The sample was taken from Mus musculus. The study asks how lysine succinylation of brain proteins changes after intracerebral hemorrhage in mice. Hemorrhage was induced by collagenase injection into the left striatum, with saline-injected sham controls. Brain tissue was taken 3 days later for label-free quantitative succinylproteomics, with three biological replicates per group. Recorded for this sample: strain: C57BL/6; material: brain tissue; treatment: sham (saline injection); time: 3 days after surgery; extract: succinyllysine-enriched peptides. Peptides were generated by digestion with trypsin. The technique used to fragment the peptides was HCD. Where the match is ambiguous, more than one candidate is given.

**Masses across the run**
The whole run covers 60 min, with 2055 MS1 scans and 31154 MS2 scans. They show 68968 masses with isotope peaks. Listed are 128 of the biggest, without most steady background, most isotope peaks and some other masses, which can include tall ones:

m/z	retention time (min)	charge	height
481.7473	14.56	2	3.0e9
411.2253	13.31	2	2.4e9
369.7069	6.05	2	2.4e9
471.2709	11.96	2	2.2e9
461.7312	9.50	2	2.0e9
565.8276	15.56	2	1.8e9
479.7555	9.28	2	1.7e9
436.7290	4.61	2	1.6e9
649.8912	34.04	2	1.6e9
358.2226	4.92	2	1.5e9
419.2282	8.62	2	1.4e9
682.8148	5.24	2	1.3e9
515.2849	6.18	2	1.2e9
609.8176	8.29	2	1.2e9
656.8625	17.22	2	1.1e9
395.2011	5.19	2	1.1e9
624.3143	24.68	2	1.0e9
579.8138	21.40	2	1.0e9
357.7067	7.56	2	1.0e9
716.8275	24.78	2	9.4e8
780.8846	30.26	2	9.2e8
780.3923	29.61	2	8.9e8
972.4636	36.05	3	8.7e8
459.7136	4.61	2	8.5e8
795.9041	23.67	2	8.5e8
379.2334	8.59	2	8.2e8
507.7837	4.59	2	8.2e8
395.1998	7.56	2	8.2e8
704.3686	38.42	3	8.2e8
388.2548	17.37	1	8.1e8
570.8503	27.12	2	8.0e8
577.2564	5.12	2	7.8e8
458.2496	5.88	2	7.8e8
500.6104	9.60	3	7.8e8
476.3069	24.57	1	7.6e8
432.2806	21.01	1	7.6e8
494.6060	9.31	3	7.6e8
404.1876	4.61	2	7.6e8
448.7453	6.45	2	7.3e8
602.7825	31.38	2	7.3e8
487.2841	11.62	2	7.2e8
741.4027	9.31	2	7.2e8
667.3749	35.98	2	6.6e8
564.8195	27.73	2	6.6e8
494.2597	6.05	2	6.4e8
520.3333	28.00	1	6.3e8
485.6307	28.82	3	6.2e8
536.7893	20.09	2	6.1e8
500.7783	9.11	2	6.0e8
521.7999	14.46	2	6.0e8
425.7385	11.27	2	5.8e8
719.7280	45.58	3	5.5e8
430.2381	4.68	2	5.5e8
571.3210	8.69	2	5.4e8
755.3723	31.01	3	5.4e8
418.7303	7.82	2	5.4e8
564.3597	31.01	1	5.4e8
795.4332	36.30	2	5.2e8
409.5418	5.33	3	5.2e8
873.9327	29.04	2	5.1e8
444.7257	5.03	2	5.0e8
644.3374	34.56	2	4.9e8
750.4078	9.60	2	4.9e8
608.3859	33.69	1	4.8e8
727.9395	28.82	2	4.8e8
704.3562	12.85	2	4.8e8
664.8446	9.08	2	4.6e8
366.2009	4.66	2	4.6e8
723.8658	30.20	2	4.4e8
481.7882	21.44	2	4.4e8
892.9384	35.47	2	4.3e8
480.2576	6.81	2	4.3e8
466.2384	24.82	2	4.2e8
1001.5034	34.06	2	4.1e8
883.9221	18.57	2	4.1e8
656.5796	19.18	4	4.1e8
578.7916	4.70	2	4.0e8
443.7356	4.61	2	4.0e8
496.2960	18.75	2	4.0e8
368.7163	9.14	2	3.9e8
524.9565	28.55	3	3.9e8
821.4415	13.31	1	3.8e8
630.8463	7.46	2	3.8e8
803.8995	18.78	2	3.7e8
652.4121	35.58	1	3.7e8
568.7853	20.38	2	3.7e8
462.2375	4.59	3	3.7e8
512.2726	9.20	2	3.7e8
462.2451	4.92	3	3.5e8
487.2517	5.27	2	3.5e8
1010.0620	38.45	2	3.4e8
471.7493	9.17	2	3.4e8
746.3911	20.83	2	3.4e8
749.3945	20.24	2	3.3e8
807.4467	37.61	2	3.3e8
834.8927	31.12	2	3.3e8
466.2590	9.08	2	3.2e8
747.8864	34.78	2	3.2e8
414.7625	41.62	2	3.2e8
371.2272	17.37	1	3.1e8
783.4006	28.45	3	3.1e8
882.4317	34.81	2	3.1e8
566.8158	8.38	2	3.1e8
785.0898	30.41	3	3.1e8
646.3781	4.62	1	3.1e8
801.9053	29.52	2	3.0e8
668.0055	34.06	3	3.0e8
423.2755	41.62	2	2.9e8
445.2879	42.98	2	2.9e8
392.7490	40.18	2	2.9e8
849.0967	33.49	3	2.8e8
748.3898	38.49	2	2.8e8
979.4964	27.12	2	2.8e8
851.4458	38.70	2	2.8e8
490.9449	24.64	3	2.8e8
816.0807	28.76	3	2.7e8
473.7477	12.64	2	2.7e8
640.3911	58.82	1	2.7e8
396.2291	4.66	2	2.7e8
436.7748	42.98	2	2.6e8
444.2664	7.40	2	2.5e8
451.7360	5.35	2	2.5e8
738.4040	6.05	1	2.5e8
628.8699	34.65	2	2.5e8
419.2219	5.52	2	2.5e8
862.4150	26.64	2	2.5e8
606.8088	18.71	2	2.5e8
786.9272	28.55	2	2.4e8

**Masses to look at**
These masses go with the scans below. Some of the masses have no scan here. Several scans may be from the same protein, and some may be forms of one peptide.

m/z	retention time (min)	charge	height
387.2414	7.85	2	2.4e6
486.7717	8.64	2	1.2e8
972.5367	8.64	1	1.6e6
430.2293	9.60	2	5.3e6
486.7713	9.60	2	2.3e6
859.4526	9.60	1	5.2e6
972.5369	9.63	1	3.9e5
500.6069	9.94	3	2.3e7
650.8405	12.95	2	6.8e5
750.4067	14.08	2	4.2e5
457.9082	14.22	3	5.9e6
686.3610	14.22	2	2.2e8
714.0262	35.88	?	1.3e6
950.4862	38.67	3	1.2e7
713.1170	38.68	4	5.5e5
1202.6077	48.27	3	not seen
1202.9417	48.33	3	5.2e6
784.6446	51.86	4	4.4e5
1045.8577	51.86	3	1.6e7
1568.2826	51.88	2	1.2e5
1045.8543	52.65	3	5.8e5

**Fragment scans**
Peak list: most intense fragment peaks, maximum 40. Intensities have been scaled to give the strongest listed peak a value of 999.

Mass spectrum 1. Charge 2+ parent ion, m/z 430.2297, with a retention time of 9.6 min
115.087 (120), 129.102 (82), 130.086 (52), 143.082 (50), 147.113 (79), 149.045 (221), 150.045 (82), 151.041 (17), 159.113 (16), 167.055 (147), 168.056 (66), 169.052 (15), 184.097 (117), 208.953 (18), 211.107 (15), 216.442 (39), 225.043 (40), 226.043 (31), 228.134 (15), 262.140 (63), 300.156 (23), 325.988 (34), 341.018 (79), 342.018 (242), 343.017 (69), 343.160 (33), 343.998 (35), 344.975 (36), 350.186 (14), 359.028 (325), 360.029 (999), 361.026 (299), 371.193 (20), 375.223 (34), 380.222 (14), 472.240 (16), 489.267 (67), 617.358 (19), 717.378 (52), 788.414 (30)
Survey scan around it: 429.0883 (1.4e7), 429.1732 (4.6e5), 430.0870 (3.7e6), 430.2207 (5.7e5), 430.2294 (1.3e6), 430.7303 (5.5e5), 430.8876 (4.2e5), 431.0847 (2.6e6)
Fragment matches: 147.113 = y1+; 262.140 = y2+; 375.223 = y3+; 489.267 = y4+; 717.378 = y5+; 788.414 = y6+; 143.082 = b2+; 371.193 = b3+; 129.102 = y1-H2O+; 130.086 = y1-NH3+; 472.240 = y4-NH3+; 350.186 = y5-H2O++; 115.087 = a2+
Top hit: AAK[+100.0160]NLDK
Conf.: 90%
Protein: Aspartate aminotransferase, mitochondrial (Got2, P05202)

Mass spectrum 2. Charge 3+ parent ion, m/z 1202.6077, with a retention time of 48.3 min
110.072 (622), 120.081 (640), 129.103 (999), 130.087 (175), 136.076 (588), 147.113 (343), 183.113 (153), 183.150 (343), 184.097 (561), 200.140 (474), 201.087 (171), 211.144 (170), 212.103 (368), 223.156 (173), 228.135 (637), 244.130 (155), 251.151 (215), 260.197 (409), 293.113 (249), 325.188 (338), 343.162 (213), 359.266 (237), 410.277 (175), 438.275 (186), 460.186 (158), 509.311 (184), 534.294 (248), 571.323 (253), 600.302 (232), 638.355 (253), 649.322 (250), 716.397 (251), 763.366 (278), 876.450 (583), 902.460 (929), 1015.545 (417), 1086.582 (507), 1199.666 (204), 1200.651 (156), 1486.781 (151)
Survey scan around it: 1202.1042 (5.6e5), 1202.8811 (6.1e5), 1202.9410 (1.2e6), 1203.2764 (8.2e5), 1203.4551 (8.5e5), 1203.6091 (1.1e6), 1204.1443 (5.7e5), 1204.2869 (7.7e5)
Fragment matches: 147.113 = y1+; 260.197 = y2+; 359.266 = y3+; 716.397 = y6+; 902.460 = y8+; 1015.545 = y9+; 1199.666 = y11+; 1486.781 = y14+; 228.135 = b2+; 343.162 = b3+; 600.302 = b5+; 763.366 = b6+; 876.450 = b7+; 1086.582 = b9+; 129.103 = y1-H2O+; 130.087 = y1-NH3+; 200.140 = a2+; 183.150 = LP-CO internal; 201.087 = AE internal; 211.144 = LP internal; 244.130 = DK internal; 293.113 = EY internal; 325.188 = PIGG internal; 438.275 = PIGGL internal; 460.186 = C[+57.0215]K[+100.0160]A internal; 509.311 = PIGGLA internal; 534.294 = KEYL internal; 120.081 = F immonium; 136.076 = Y immonium
Top hit: NLDKEYLPIGGLAEFC[+57.0215]K[+100.0160]ASAELALGENNEVLK
Conf.: 90%
Protein: Aspartate aminotransferase, mitochondrial (Got2, P05202)

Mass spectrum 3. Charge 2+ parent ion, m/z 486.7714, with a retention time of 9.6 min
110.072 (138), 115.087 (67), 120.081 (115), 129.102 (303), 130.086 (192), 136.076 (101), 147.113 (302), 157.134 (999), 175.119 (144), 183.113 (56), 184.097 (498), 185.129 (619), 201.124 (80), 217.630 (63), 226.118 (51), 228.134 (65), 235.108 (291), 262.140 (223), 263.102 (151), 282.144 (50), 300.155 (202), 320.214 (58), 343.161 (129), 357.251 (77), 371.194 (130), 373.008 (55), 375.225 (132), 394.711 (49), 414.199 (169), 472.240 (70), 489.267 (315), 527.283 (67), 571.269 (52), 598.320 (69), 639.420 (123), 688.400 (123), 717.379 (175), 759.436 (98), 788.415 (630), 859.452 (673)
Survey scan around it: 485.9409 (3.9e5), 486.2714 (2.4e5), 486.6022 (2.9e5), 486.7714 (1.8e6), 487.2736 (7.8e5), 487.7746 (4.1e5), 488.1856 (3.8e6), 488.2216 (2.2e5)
Against scan 1, the neutral mass is about 113.08 Da heavier. The two peak together, so the shorter may have broken off the longer in the ion source. Recurring here: scan 1's y1+, y2+, y3+, y4+, y5+ and y6+.
Fragment matches: 147.113 = y1+; 262.140 = y2+; 375.225 = y3+; 489.267 = y4+; 717.379 = y5+; 788.415 = y6+; 394.711 = y6++; 859.452 = y7+; 185.129 = b2+; 598.320 = b5+; 129.102 = y1-H2O+; 130.086 = y1-NH3+; 472.240 = y4-NH3+; 157.134 = a2+; 228.134 = NL internal; 300.155 = AK[+100.0160] internal; 343.161 = K[+100.0160]N internal; 371.194 = AAK[+100.0160] internal; 414.199 = AK[+100.0160]N internal; 527.283 = AK[+100.0160]NL internal; 571.269 = K[+100.0160]NLD internal
Top hit: IAAK[+100.0160]NLDK
Conf.: 90%
Protein: Aspartate aminotransferase, mitochondrial (Got2, P05202)

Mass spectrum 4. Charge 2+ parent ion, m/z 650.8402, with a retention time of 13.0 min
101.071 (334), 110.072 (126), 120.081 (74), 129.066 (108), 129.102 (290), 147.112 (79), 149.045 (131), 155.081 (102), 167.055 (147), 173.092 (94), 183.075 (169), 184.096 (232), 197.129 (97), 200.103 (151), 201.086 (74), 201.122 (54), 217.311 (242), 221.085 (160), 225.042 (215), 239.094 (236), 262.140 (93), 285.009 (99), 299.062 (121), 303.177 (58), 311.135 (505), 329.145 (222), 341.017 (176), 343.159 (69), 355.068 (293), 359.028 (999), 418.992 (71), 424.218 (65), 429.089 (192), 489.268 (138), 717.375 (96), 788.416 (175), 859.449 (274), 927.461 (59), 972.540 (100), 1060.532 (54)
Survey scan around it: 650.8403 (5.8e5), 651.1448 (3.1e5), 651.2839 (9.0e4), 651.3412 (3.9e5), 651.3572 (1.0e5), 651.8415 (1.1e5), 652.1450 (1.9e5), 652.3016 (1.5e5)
Compared with scan 3, the neutral mass is about 328.14 Da heavier. The peaks in common include scan 3's y1+, y2+, y4+, y5+, y6+ and y7+.
Fragment matches: 147.112 = y1+; 262.140 = y2+; 489.268 = y4+; 717.375 = y5+; 788.416 = y6+; 859.449 = y7+; 972.540 = y8+; 201.086 = b2+; 329.145 = b3+; 129.102 = y1-H2O+; 183.075 = b2-H2O+; 311.135 = b3-H2O+; 424.218 = b4-H2O+; 173.092 = a2+; 343.159 = NLD internal; 101.071 = Q immonium
Top hit: EAQIAAK[+100.0160]NLDK
Conf.: 90%
Protein: Aspartate aminotransferase, mitochondrial (Got2, P05202)

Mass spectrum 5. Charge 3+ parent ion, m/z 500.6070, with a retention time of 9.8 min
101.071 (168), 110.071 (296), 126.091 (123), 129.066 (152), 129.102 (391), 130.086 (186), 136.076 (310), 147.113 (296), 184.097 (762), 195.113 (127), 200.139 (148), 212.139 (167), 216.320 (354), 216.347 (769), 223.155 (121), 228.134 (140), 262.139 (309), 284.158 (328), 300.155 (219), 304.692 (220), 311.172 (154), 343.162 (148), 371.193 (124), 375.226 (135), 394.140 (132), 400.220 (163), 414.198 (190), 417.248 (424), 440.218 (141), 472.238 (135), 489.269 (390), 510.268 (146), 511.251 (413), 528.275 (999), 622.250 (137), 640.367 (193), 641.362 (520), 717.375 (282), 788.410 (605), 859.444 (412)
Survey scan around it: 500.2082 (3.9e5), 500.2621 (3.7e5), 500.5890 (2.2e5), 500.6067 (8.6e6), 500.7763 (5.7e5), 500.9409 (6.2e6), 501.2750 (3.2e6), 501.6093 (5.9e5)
Against scan 4, the neutral mass is about 199.13 Da heavier. Recurring here: scan 4's y1+, y2+, y4+, y5+, y6+ and y7+. Shifted by that mass: that scan's b2+ to 400.220 (b4+ here), b3+ to 528.275 (b5+ here).
Fragment matches: 147.113 = y1+; 262.139 = y2+; 375.226 = y3+; 489.269 = y4+; 717.375 = y5+; 788.410 = y6+; 859.444 = y7+; 200.139 = b2+; 400.220 = b4+; 528.275 = b5+; 641.362 = b6+; 129.102 = y1-H2O+; 130.086 = y1-NH3+; 472.238 = y4-NH3+; 311.172 = b3-H2O+; 510.268 = b5-H2O+; 511.251 = b5-NH3+; 228.134 = NL internal; 300.155 = AK[+100.0160] internal; 343.162 = K[+100.0160]N internal; 371.193 = AAK[+100.0160] internal; 414.198 = AK[+100.0160]N internal; 101.071 = Q immonium
Top hit: KAEAQIAAK[+100.0160]NLDK
Conf.: 99%
Protein: Aspartate aminotransferase, mitochondrial (Got2, P05202)

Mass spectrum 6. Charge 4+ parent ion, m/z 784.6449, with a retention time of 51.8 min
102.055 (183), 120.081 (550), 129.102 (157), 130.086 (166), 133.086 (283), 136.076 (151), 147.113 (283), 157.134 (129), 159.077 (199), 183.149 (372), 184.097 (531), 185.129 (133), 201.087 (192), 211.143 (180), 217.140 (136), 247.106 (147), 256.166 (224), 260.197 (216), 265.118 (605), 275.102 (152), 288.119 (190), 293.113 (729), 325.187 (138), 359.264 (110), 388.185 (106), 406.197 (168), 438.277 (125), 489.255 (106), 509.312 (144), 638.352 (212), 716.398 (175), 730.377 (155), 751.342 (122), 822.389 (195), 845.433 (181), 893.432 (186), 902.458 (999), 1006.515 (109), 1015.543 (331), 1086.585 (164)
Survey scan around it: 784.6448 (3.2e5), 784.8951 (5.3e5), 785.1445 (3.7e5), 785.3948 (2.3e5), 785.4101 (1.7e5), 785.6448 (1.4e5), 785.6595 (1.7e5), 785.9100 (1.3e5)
Relative to scan 2, the neutral mass is about 470.25 Da lighter. Recurring here: scan 2's y1+, y2+, y3+, y6+, y8+ and y9+. Shifted by that mass: scan 2's b6+ to 293.113 (b2+ here), b7+ to 406.197 (b3+ here).
Fragment matches: 147.113 = y1+; 260.197 = y2+; 359.264 = y3+; 716.398 = y6+; 845.433 = y7+; 902.458 = y8+; 1015.543 = y9+; 1086.585 = y10+; 293.113 = b2+; 406.197 = b3+; 730.377 = b7+; 129.102 = y1-H2O+; 130.086 = y1-NH3+; 275.102 = b2-H2O+; 388.185 = b3-H2O+; 102.055 = a1+; 265.118 = a2+; 157.134 = LA-CO internal; 159.077 = AS internal; 183.149 = LP-CO internal; 185.129 = LA internal; 201.087 = AE internal; 211.143 = LP internal; 288.119 = SAE internal; 325.187 = PIGG internal; 509.312 = PIGGLA internal; 120.081 = F immonium; 136.076 = Y immonium
Top hit: EYLPIGGLAEFC[+57.0215]K[+100.0160]ASAELALGENNEVLK
Conf.: 90%
Protein: Aspartate aminotransferase, mitochondrial (Got2, P05202)

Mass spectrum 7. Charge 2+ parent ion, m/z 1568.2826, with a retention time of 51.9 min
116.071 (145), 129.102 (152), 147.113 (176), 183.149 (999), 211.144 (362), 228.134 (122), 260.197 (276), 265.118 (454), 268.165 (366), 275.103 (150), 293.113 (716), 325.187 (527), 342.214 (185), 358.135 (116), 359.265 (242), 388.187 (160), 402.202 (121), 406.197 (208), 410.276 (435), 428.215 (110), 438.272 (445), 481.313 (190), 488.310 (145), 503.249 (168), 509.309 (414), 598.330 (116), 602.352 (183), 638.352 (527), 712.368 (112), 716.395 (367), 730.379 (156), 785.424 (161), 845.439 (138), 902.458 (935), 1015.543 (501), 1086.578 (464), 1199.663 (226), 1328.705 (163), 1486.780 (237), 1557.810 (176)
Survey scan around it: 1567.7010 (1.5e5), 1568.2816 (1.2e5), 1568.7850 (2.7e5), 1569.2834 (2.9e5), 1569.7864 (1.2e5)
The same neutral mass as scan 6, in a different charge state and at about the same time. Recurring here: scan 6's y1+, y2+, y3+, y6+, y7+, y8+, y9+ and y10+.
Fragment matches: 147.113 = y1+; 260.197 = y2+; 359.265 = y3+; 488.310 = y4+; 602.352 = y5+; 716.395 = y6+; 845.439 = y7+; 902.458 = y8+; 1015.543 = y9+; 1086.578 = y10+; 1199.663 = y11+; 1328.705 = y12+; 1486.780 = y14+; 1557.810 = y15+; 293.113 = b2+; 406.197 = b3+; 503.249 = b4+; 730.379 = b7+; 129.102 = y1-H2O+; 275.103 = b2-H2O+; 388.187 = b3-H2O+; 712.368 = b7-H2O+; 265.118 = a2+; 183.149 = LP-CO internal; 211.144 = LP internal; 228.134 = IGG internal; 268.165 = PIG internal; 325.187 = PIGG internal; 358.135 = ENN internal; 438.272 = PIGGL internal; 509.309 = PIGGLA internal
Top hit: EYLPIGGLAEFC[+57.0215]K[+100.0160]ASAELALGENNEVLK
Conf.: 99%
Protein: Aspartate aminotransferase, mitochondrial (Got2, P05202)

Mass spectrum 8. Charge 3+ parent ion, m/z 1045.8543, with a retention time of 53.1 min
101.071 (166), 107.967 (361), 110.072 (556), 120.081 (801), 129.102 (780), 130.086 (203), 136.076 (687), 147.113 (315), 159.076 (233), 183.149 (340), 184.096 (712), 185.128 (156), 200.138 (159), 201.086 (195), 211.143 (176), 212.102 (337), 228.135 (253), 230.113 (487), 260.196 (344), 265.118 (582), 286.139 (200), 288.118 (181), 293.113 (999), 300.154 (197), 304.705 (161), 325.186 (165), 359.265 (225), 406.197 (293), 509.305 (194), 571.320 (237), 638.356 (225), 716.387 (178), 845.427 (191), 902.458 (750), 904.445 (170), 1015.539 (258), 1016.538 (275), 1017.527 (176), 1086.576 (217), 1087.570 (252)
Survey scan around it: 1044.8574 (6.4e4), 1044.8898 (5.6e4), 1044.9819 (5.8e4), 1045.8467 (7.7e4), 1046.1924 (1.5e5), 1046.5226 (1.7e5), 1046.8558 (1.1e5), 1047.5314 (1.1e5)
The same neutral mass as scan 6, in a different charge state. Shared peaks include scan 6's y1+, y2+, y3+, y6+, y7+, y8+, y9+ and y10+.
Fragment matches: 147.113 = y1+; 260.196 = y2+; 359.265 = y3+; 716.387 = y6+; 845.427 = y7+; 902.458 = y8+; 1015.539 = y9+; 1086.576 = y10+; 293.113 = b2+; 406.197 = b3+; 129.102 = y1-H2O+; 130.086 = y1-NH3+; 265.118 = a2+; 159.076 = AS internal; 183.149 = LP-CO internal; 185.128 = LA internal; 201.086 = AE internal; 211.143 = LP internal; 212.102 = ASA-H2O internal; 228.135 = IGG internal; 230.113 = ASA internal; 288.118 = SAE internal; 300.154 = K[+100.0160]A internal; 325.186 = PIGG internal; 509.305 = PIGGLA internal; 120.081 = F immonium; 136.076 = Y immonium; 1016.538 = y9+ isotope; 1087.570 = y10+ isotope
Top hit: EYLPIGGLAEFC[+57.0215]K[+100.0160]ASAELALGENNEVLK
Conf.: 90%
Protein: Aspartate aminotransferase, mitochondrial (Got2, P05202)

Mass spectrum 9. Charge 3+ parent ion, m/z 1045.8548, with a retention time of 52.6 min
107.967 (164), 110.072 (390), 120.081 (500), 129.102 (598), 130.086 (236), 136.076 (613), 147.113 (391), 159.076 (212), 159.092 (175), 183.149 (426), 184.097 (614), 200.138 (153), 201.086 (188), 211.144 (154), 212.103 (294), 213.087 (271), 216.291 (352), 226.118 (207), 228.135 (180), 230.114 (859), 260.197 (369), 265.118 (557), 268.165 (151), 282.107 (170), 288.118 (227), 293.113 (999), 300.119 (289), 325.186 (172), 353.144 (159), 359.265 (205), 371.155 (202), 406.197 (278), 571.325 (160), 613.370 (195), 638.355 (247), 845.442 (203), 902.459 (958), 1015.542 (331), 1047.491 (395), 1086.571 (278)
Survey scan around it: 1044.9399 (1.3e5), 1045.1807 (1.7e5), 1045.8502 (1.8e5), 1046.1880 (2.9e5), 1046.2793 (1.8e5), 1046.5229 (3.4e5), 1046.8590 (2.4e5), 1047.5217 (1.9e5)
The same precursor as scan 8 and at about the same time. Recurring here: scan 8's b3+, y1+, y2+, y3+, y7+, y8+, y9+ and y10+.
Fragment matches: 147.113 = y1+; 260.197 = y2+; 359.265 = y3+; 845.442 = y7+; 902.459 = y8+; 1015.542 = y9+; 1086.571 = y10+; 293.113 = b2+; 406.197 = b3+; 129.102 = y1-H2O+; 130.086 = y1-NH3+; 265.118 = a2+; 159.076 = AS internal; 183.149 = LP-CO internal; 201.086 = AE internal; 211.144 = LP internal; 212.103 = ASA-H2O internal; 228.135 = IGG internal; 230.114 = ASA internal; 268.165 = PIG internal; 288.118 = SAE internal; 325.186 = PIGG internal; 120.081 = F immonium; 136.076 = Y immonium
Top hit: EYLPIGGLAEFC[+57.0215]K[+100.0160]ASAELALGENNEVLK
Conf.: 90%
Protein: Aspartate aminotransferase, mitochondrial (Got2, P05202)

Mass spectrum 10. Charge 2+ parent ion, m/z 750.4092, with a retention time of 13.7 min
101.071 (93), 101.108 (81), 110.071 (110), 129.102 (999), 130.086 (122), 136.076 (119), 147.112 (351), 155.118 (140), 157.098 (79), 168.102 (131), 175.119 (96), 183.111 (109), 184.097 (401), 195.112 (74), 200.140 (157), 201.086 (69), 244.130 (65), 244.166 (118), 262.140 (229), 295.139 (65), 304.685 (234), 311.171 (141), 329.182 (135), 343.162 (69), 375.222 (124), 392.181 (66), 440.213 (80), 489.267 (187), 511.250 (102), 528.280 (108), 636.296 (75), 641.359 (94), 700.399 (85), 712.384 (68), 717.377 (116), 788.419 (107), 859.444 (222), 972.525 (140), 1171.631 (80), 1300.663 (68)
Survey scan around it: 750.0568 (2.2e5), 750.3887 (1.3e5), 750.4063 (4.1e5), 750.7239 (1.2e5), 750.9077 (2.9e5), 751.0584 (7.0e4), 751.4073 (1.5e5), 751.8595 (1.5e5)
Same neutral mass as scan 5, at another charge, but 4 min later. Recurring here: that scan's b6+, y1+, y2+, y3+, y4+, y5+, y6+ and y7+.
Fragment matches: 147.112 = y1+; 262.140 = y2+; 375.222 = y3+; 489.267 = y4+; 717.377 = y5+; 788.419 = y6+; 859.444 = y7+; 972.525 = y8+; 1171.631 = y10+; 1300.663 = y11+; 200.140 = b2+; 329.182 = b3+; 528.280 = b5+; 641.359 = b6+; 129.102 = y1-H2O+; 130.086 = y1-NH3+; 244.130 = y2-H2O+; 183.111 = b2-NH3+; 311.171 = b3-H2O+; 511.250 = b5-NH3+; 101.108 = a1+; 201.086 = AE internal; 343.162 = K[+100.0160]N internal; 101.071 = Q immonium
Top hit: KAEAQIAAK[+100.0160]NLDK
Conf.: 99%
Protein: Aspartate aminotransferase, mitochondrial (Got2, P05202)

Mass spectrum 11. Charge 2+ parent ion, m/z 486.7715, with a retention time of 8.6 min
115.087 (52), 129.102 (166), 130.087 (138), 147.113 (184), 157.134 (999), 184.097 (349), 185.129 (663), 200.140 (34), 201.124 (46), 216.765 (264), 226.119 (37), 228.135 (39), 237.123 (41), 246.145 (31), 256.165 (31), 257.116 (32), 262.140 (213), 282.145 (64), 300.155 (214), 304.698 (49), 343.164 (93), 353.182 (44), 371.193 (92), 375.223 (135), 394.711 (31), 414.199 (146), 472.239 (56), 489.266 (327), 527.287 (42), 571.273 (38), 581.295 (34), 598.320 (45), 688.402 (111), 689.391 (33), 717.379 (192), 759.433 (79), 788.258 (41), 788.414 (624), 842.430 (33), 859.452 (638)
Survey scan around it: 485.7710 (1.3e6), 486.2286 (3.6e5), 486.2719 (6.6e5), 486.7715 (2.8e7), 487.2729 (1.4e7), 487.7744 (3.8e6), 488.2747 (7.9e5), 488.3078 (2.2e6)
The same precursor as scan 3. Recurring here: scan 3's y1+, y2+, y3+, y4+, y5+, y6+, y6++ and y7+.
Fragment matches: 147.113 = y1+; 262.140 = y2+; 375.223 = y3+; 489.266 = y4+; 717.379 = y5+; 788.414 = y6+; 394.711 = y6++; 859.452 = y7+; 185.129 = b2+; 256.165 = b3+; 598.320 = b5+; 129.102 = y1-H2O+; 130.087 = y1-NH3+; 472.239 = y4-NH3+; 842.430 = y7-NH3+; 581.295 = b5-NH3+; 157.134 = a2+; 200.140 = NL-CO internal; 228.135 = NL internal; 300.155 = AK[+100.0160] internal; 343.164 = K[+100.0160]N internal; 371.193 = AAK[+100.0160] internal; 414.199 = AK[+100.0160]N internal; 571.273 = K[+100.0160]NLD internal
Top hit: IAAK[+100.0160]NLDK
Conf.: 90%
Protein: Aspartate aminotransferase, mitochondrial (Got2, P05202)

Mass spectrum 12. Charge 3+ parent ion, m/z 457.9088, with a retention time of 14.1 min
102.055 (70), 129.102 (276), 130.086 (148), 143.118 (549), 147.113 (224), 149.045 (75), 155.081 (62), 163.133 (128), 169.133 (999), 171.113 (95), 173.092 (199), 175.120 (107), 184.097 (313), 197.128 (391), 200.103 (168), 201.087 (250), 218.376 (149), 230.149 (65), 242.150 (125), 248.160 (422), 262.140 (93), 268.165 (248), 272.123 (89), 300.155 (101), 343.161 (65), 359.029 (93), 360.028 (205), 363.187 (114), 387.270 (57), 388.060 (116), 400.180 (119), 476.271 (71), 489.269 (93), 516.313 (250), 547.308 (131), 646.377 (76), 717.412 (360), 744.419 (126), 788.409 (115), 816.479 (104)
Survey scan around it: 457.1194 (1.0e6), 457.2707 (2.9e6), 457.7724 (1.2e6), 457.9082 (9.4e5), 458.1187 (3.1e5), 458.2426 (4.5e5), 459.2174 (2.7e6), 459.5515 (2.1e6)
Relative to scan 4, the neutral mass is about 71.04 Da heavier. Recurring here: that scan's y1+, y2+, y4+ and y6+. Moved by the same mass: that scan's b2+ to 272.123 (b3+ here), b3+ to 400.180 (b4+ here).
Fragment matches: 147.113 = y1+; 262.140 = y2+; 489.269 = y4+; 788.409 = y6+; 201.087 = b2+; 272.123 = b3+; 400.180 = b4+; 129.102 = y1-H2O+; 130.086 = y1-NH3+; 173.092 = a2+; 102.055 = E immonium
Top hit: AEAQIAAK[+100.0160]NLDK
Conf.: 99%
Protein: Aspartate aminotransferase, mitochondrial (Got2, P05202)

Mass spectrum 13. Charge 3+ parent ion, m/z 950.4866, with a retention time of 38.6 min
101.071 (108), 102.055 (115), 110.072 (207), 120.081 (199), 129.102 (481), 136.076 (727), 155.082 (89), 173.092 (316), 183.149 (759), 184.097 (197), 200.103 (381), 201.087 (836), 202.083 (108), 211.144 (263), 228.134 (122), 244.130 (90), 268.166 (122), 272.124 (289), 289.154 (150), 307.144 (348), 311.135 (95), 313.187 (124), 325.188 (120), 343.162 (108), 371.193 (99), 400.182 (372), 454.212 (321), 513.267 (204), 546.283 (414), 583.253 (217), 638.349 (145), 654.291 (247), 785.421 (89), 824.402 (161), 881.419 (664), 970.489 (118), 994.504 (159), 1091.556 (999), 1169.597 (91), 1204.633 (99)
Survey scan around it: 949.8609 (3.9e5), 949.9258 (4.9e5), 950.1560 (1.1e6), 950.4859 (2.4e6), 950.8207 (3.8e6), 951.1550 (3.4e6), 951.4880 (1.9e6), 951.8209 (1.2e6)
Against scan 12, the neutral mass is about 1477.73 Da heavier. The peaks in common include scan 12's b2+, b3+ and b4+.
Fragment matches: 307.144 = y2+; 454.212 = y3+; 583.253 = y4+; 654.291 = y5+; 824.402 = y7+; 881.419 = y8+; 994.504 = y9+; 1091.556 = y10+; 546.283 = y10++; 1204.633 = y11+; 201.087 = b2+; 272.124 = b3+; 400.182 = b4+; 513.267 = b5+; 129.102 = y1-H2O+; 173.092 = a2+; 244.130 = a3+; 183.149 = LP-CO internal; 200.103 = AQ internal; 211.144 = LP internal; 228.134 = NL internal; 268.166 = PIG internal; 313.187 = AQI internal; 325.188 = PIGG internal; 343.162 = K[+100.0160]N internal; 371.193 = AAK[+100.0160] internal; 101.071 = Q immonium; 102.055 = E immonium; 120.081 = F immonium; 136.076 = Y immonium
Top hit: AEAQIAAK[+100.0160]NLDKEYLPIGGLAEFC[+57.0215]K
Conf.: 65%
Runners-up: AEAQIAAKNLDK[+100.0160]EYLPIGGLAEFC[+57.0215]K (35%)
The doubt is over which residue is modified.
Protein: Aspartate aminotransferase, mitochondrial (Got2, P05202)

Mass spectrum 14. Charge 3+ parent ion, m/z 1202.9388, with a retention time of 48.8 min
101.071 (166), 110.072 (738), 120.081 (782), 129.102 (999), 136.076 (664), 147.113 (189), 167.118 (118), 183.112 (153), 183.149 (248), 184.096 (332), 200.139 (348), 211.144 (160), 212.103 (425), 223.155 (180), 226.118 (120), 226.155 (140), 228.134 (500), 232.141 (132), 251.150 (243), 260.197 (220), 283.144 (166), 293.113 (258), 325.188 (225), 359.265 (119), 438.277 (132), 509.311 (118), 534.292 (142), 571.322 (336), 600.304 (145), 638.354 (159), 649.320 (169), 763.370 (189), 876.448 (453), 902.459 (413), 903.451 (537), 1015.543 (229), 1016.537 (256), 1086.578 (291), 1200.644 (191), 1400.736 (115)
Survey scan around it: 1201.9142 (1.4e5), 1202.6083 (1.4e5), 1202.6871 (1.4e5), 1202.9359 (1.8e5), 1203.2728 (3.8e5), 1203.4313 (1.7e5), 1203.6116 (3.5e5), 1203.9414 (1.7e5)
Fragment matches: 147.113 = y1+; 260.197 = y2+; 359.265 = y3+; 902.459 = y8+; 1015.543 = y9+; 228.134 = b2+; 600.304 = b5+; 763.370 = b6+; 876.448 = b7+; 1086.578 = b9+; 129.102 = y1-H2O+; 200.139 = a2+; 183.149 = LP-CO internal; 211.144 = LP internal; 293.113 = EY internal; 325.188 = PIGG internal; 509.311 = PIGGLA internal; 534.292 = KEYL internal; 120.081 = F immonium; 136.076 = Y immonium; 1016.537 = y9+ isotope
Top hit: NLDKEYLPIGGLAEFC[+57.0215]K[+100.0160]ASAELALGENNEVLK via the M+1 peak
Conf.: 35%
Protein: Aspartate aminotransferase, mitochondrial (Got2, P05202), if the peptide is right

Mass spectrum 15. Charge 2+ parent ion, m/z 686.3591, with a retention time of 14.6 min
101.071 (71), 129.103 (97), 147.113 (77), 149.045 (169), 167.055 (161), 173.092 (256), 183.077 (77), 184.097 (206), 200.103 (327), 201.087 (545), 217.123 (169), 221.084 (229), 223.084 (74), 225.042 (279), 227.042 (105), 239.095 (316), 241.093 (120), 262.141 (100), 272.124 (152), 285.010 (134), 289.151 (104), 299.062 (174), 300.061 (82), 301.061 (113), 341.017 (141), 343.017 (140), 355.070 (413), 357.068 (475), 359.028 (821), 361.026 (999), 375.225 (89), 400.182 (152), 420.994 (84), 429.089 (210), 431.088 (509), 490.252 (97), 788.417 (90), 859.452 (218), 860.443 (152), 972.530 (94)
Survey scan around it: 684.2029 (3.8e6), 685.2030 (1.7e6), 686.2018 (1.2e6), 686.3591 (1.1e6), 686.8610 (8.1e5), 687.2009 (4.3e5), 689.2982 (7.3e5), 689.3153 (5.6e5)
Same neutral mass as scan 12, in a different charge state and at about the same time. Shared peaks include that scan's b2+, b3+, b4+, y1+, y2+ and y6+.
Fragment matches: 147.113 = y1+; 262.141 = y2+; 375.225 = y3+; 788.417 = y6+; 859.452 = y7+; 972.530 = y8+; 201.087 = b2+; 272.124 = b3+; 400.182 = b4+; 129.103 = y1-H2O+; 183.077 = b2-H2O+; 490.252 = b9-H2O++; 173.092 = a2+; 101.071 = Q immonium
Top hit: AEAQIAAK[+100.0160]NLDK
Conf.: 99%
Protein: Aspartate aminotransferase, mitochondrial (Got2, P05202)

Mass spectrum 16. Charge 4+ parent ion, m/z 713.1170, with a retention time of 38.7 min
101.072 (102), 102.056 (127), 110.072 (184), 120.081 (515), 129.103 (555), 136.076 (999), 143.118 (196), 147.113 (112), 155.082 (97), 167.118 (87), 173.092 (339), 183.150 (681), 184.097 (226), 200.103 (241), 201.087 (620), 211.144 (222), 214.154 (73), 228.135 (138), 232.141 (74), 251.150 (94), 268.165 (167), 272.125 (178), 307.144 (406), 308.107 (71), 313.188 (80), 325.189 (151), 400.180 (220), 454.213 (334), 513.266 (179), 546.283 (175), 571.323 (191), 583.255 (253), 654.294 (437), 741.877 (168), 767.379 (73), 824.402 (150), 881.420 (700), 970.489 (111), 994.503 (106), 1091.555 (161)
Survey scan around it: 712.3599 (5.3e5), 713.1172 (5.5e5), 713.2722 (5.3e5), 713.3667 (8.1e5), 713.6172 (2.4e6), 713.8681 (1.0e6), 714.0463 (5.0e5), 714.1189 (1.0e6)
Against scan 12, the neutral mass is about 1477.73 Da heavier. The peaks in common include scan 12's b2+, b3+, b4+ and y1+.
Fragment matches: 147.113 = y1+; 307.144 = y2+; 454.213 = y3+; 583.255 = y4+; 654.294 = y5+; 767.379 = y6+; 824.402 = y7+; 881.420 = y8+; 994.503 = y9+; 1091.555 = y10+; 546.283 = y10++; 201.087 = b2+; 272.125 = b3+; 400.180 = b4+; 513.266 = b5+; 741.877 = b13++; 129.103 = y1-H2O+; 173.092 = a2+; 183.150 = LP-CO internal; 200.103 = AQ internal; 211.144 = LP internal; 228.135 = NL internal; 268.165 = PIG internal; 308.107 = FC[+57.0215] internal; 313.188 = AQI internal; 325.189 = PIGG internal; 101.072 = Q immonium; 102.056 = E immonium; 120.081 = F immonium; 136.076 = Y immonium
Top hit: AEAQIAAKNLDK[+100.0160]EYLPIGGLAEFC[+57.0215]K
Conf.: 65%
Runners-up: AEAQIAAK[+100.0160]NLDKEYLPIGGLAEFC[+57.0215]K (35%)
The doubt is over which residue is modified.
Protein: Aspartate aminotransferase, mitochondrial (Got2, P05202)

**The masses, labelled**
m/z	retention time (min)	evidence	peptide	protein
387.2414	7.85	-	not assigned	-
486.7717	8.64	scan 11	IAAK[+100.0160]NLDK	Got2
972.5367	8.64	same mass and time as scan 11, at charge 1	IAAK[+100.0160]NLDK	Got2
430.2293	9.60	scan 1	AAK[+100.0160]NLDK	Got2
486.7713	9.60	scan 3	IAAK[+100.0160]NLDK	Got2
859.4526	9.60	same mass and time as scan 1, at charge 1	AAK[+100.0160]NLDK	Got2
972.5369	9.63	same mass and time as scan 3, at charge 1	IAAK[+100.0160]NLDK	Got2
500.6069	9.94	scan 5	KAEAQIAAK[+100.0160]NLDK	Got2
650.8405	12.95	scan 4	EAQIAAK[+100.0160]NLDK	Got2
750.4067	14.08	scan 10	KAEAQIAAK[+100.0160]NLDK	Got2
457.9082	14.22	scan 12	AEAQIAAK[+100.0160]NLDK	Got2
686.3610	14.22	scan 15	AEAQIAAK[+100.0160]NLDK	Got2
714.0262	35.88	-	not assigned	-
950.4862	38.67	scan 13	AEAQIAAK[+100.0160]NLDKEYLPIGGLAEFC[+57.0215]K (site uncertain)	Got2
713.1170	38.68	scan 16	AEAQIAAKNLDK[+100.0160]EYLPIGGLAEFC[+57.0215]K (site uncertain)	Got2
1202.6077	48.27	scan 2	NLDKEYLPIGGLAEFC[+57.0215]K[+100.0160]ASAELALGENNEVLK	Got2
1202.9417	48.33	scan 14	NLDKEYLPIGGLAEFC[+57.0215]K[+100.0160]ASAELALGENNEVLK via the M+1 peak (only a guess)	Got2, if the peptide is right
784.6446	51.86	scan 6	EYLPIGGLAEFC[+57.0215]K[+100.0160]ASAELALGENNEVLK	Got2
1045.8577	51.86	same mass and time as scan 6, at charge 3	EYLPIGGLAEFC[+57.0215]K[+100.0160]ASAELALGENNEVLK	Got2
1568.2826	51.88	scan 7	EYLPIGGLAEFC[+57.0215]K[+100.0160]ASAELALGENNEVLK	Got2
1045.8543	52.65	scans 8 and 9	EYLPIGGLAEFC[+57.0215]K[+100.0160]ASAELALGENNEVLK	Got2

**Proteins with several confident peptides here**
- Scans 1, 2, 3, 4, 5, 6, 7, 8, 9, 10, 11, 12, 13, 15 and 16: 8 peptides of Aspartate aminotransferase, mitochondrial (Got2, P05202). These scans cover residues 82-122 of its 430 residues. Scan 14 may belong here too.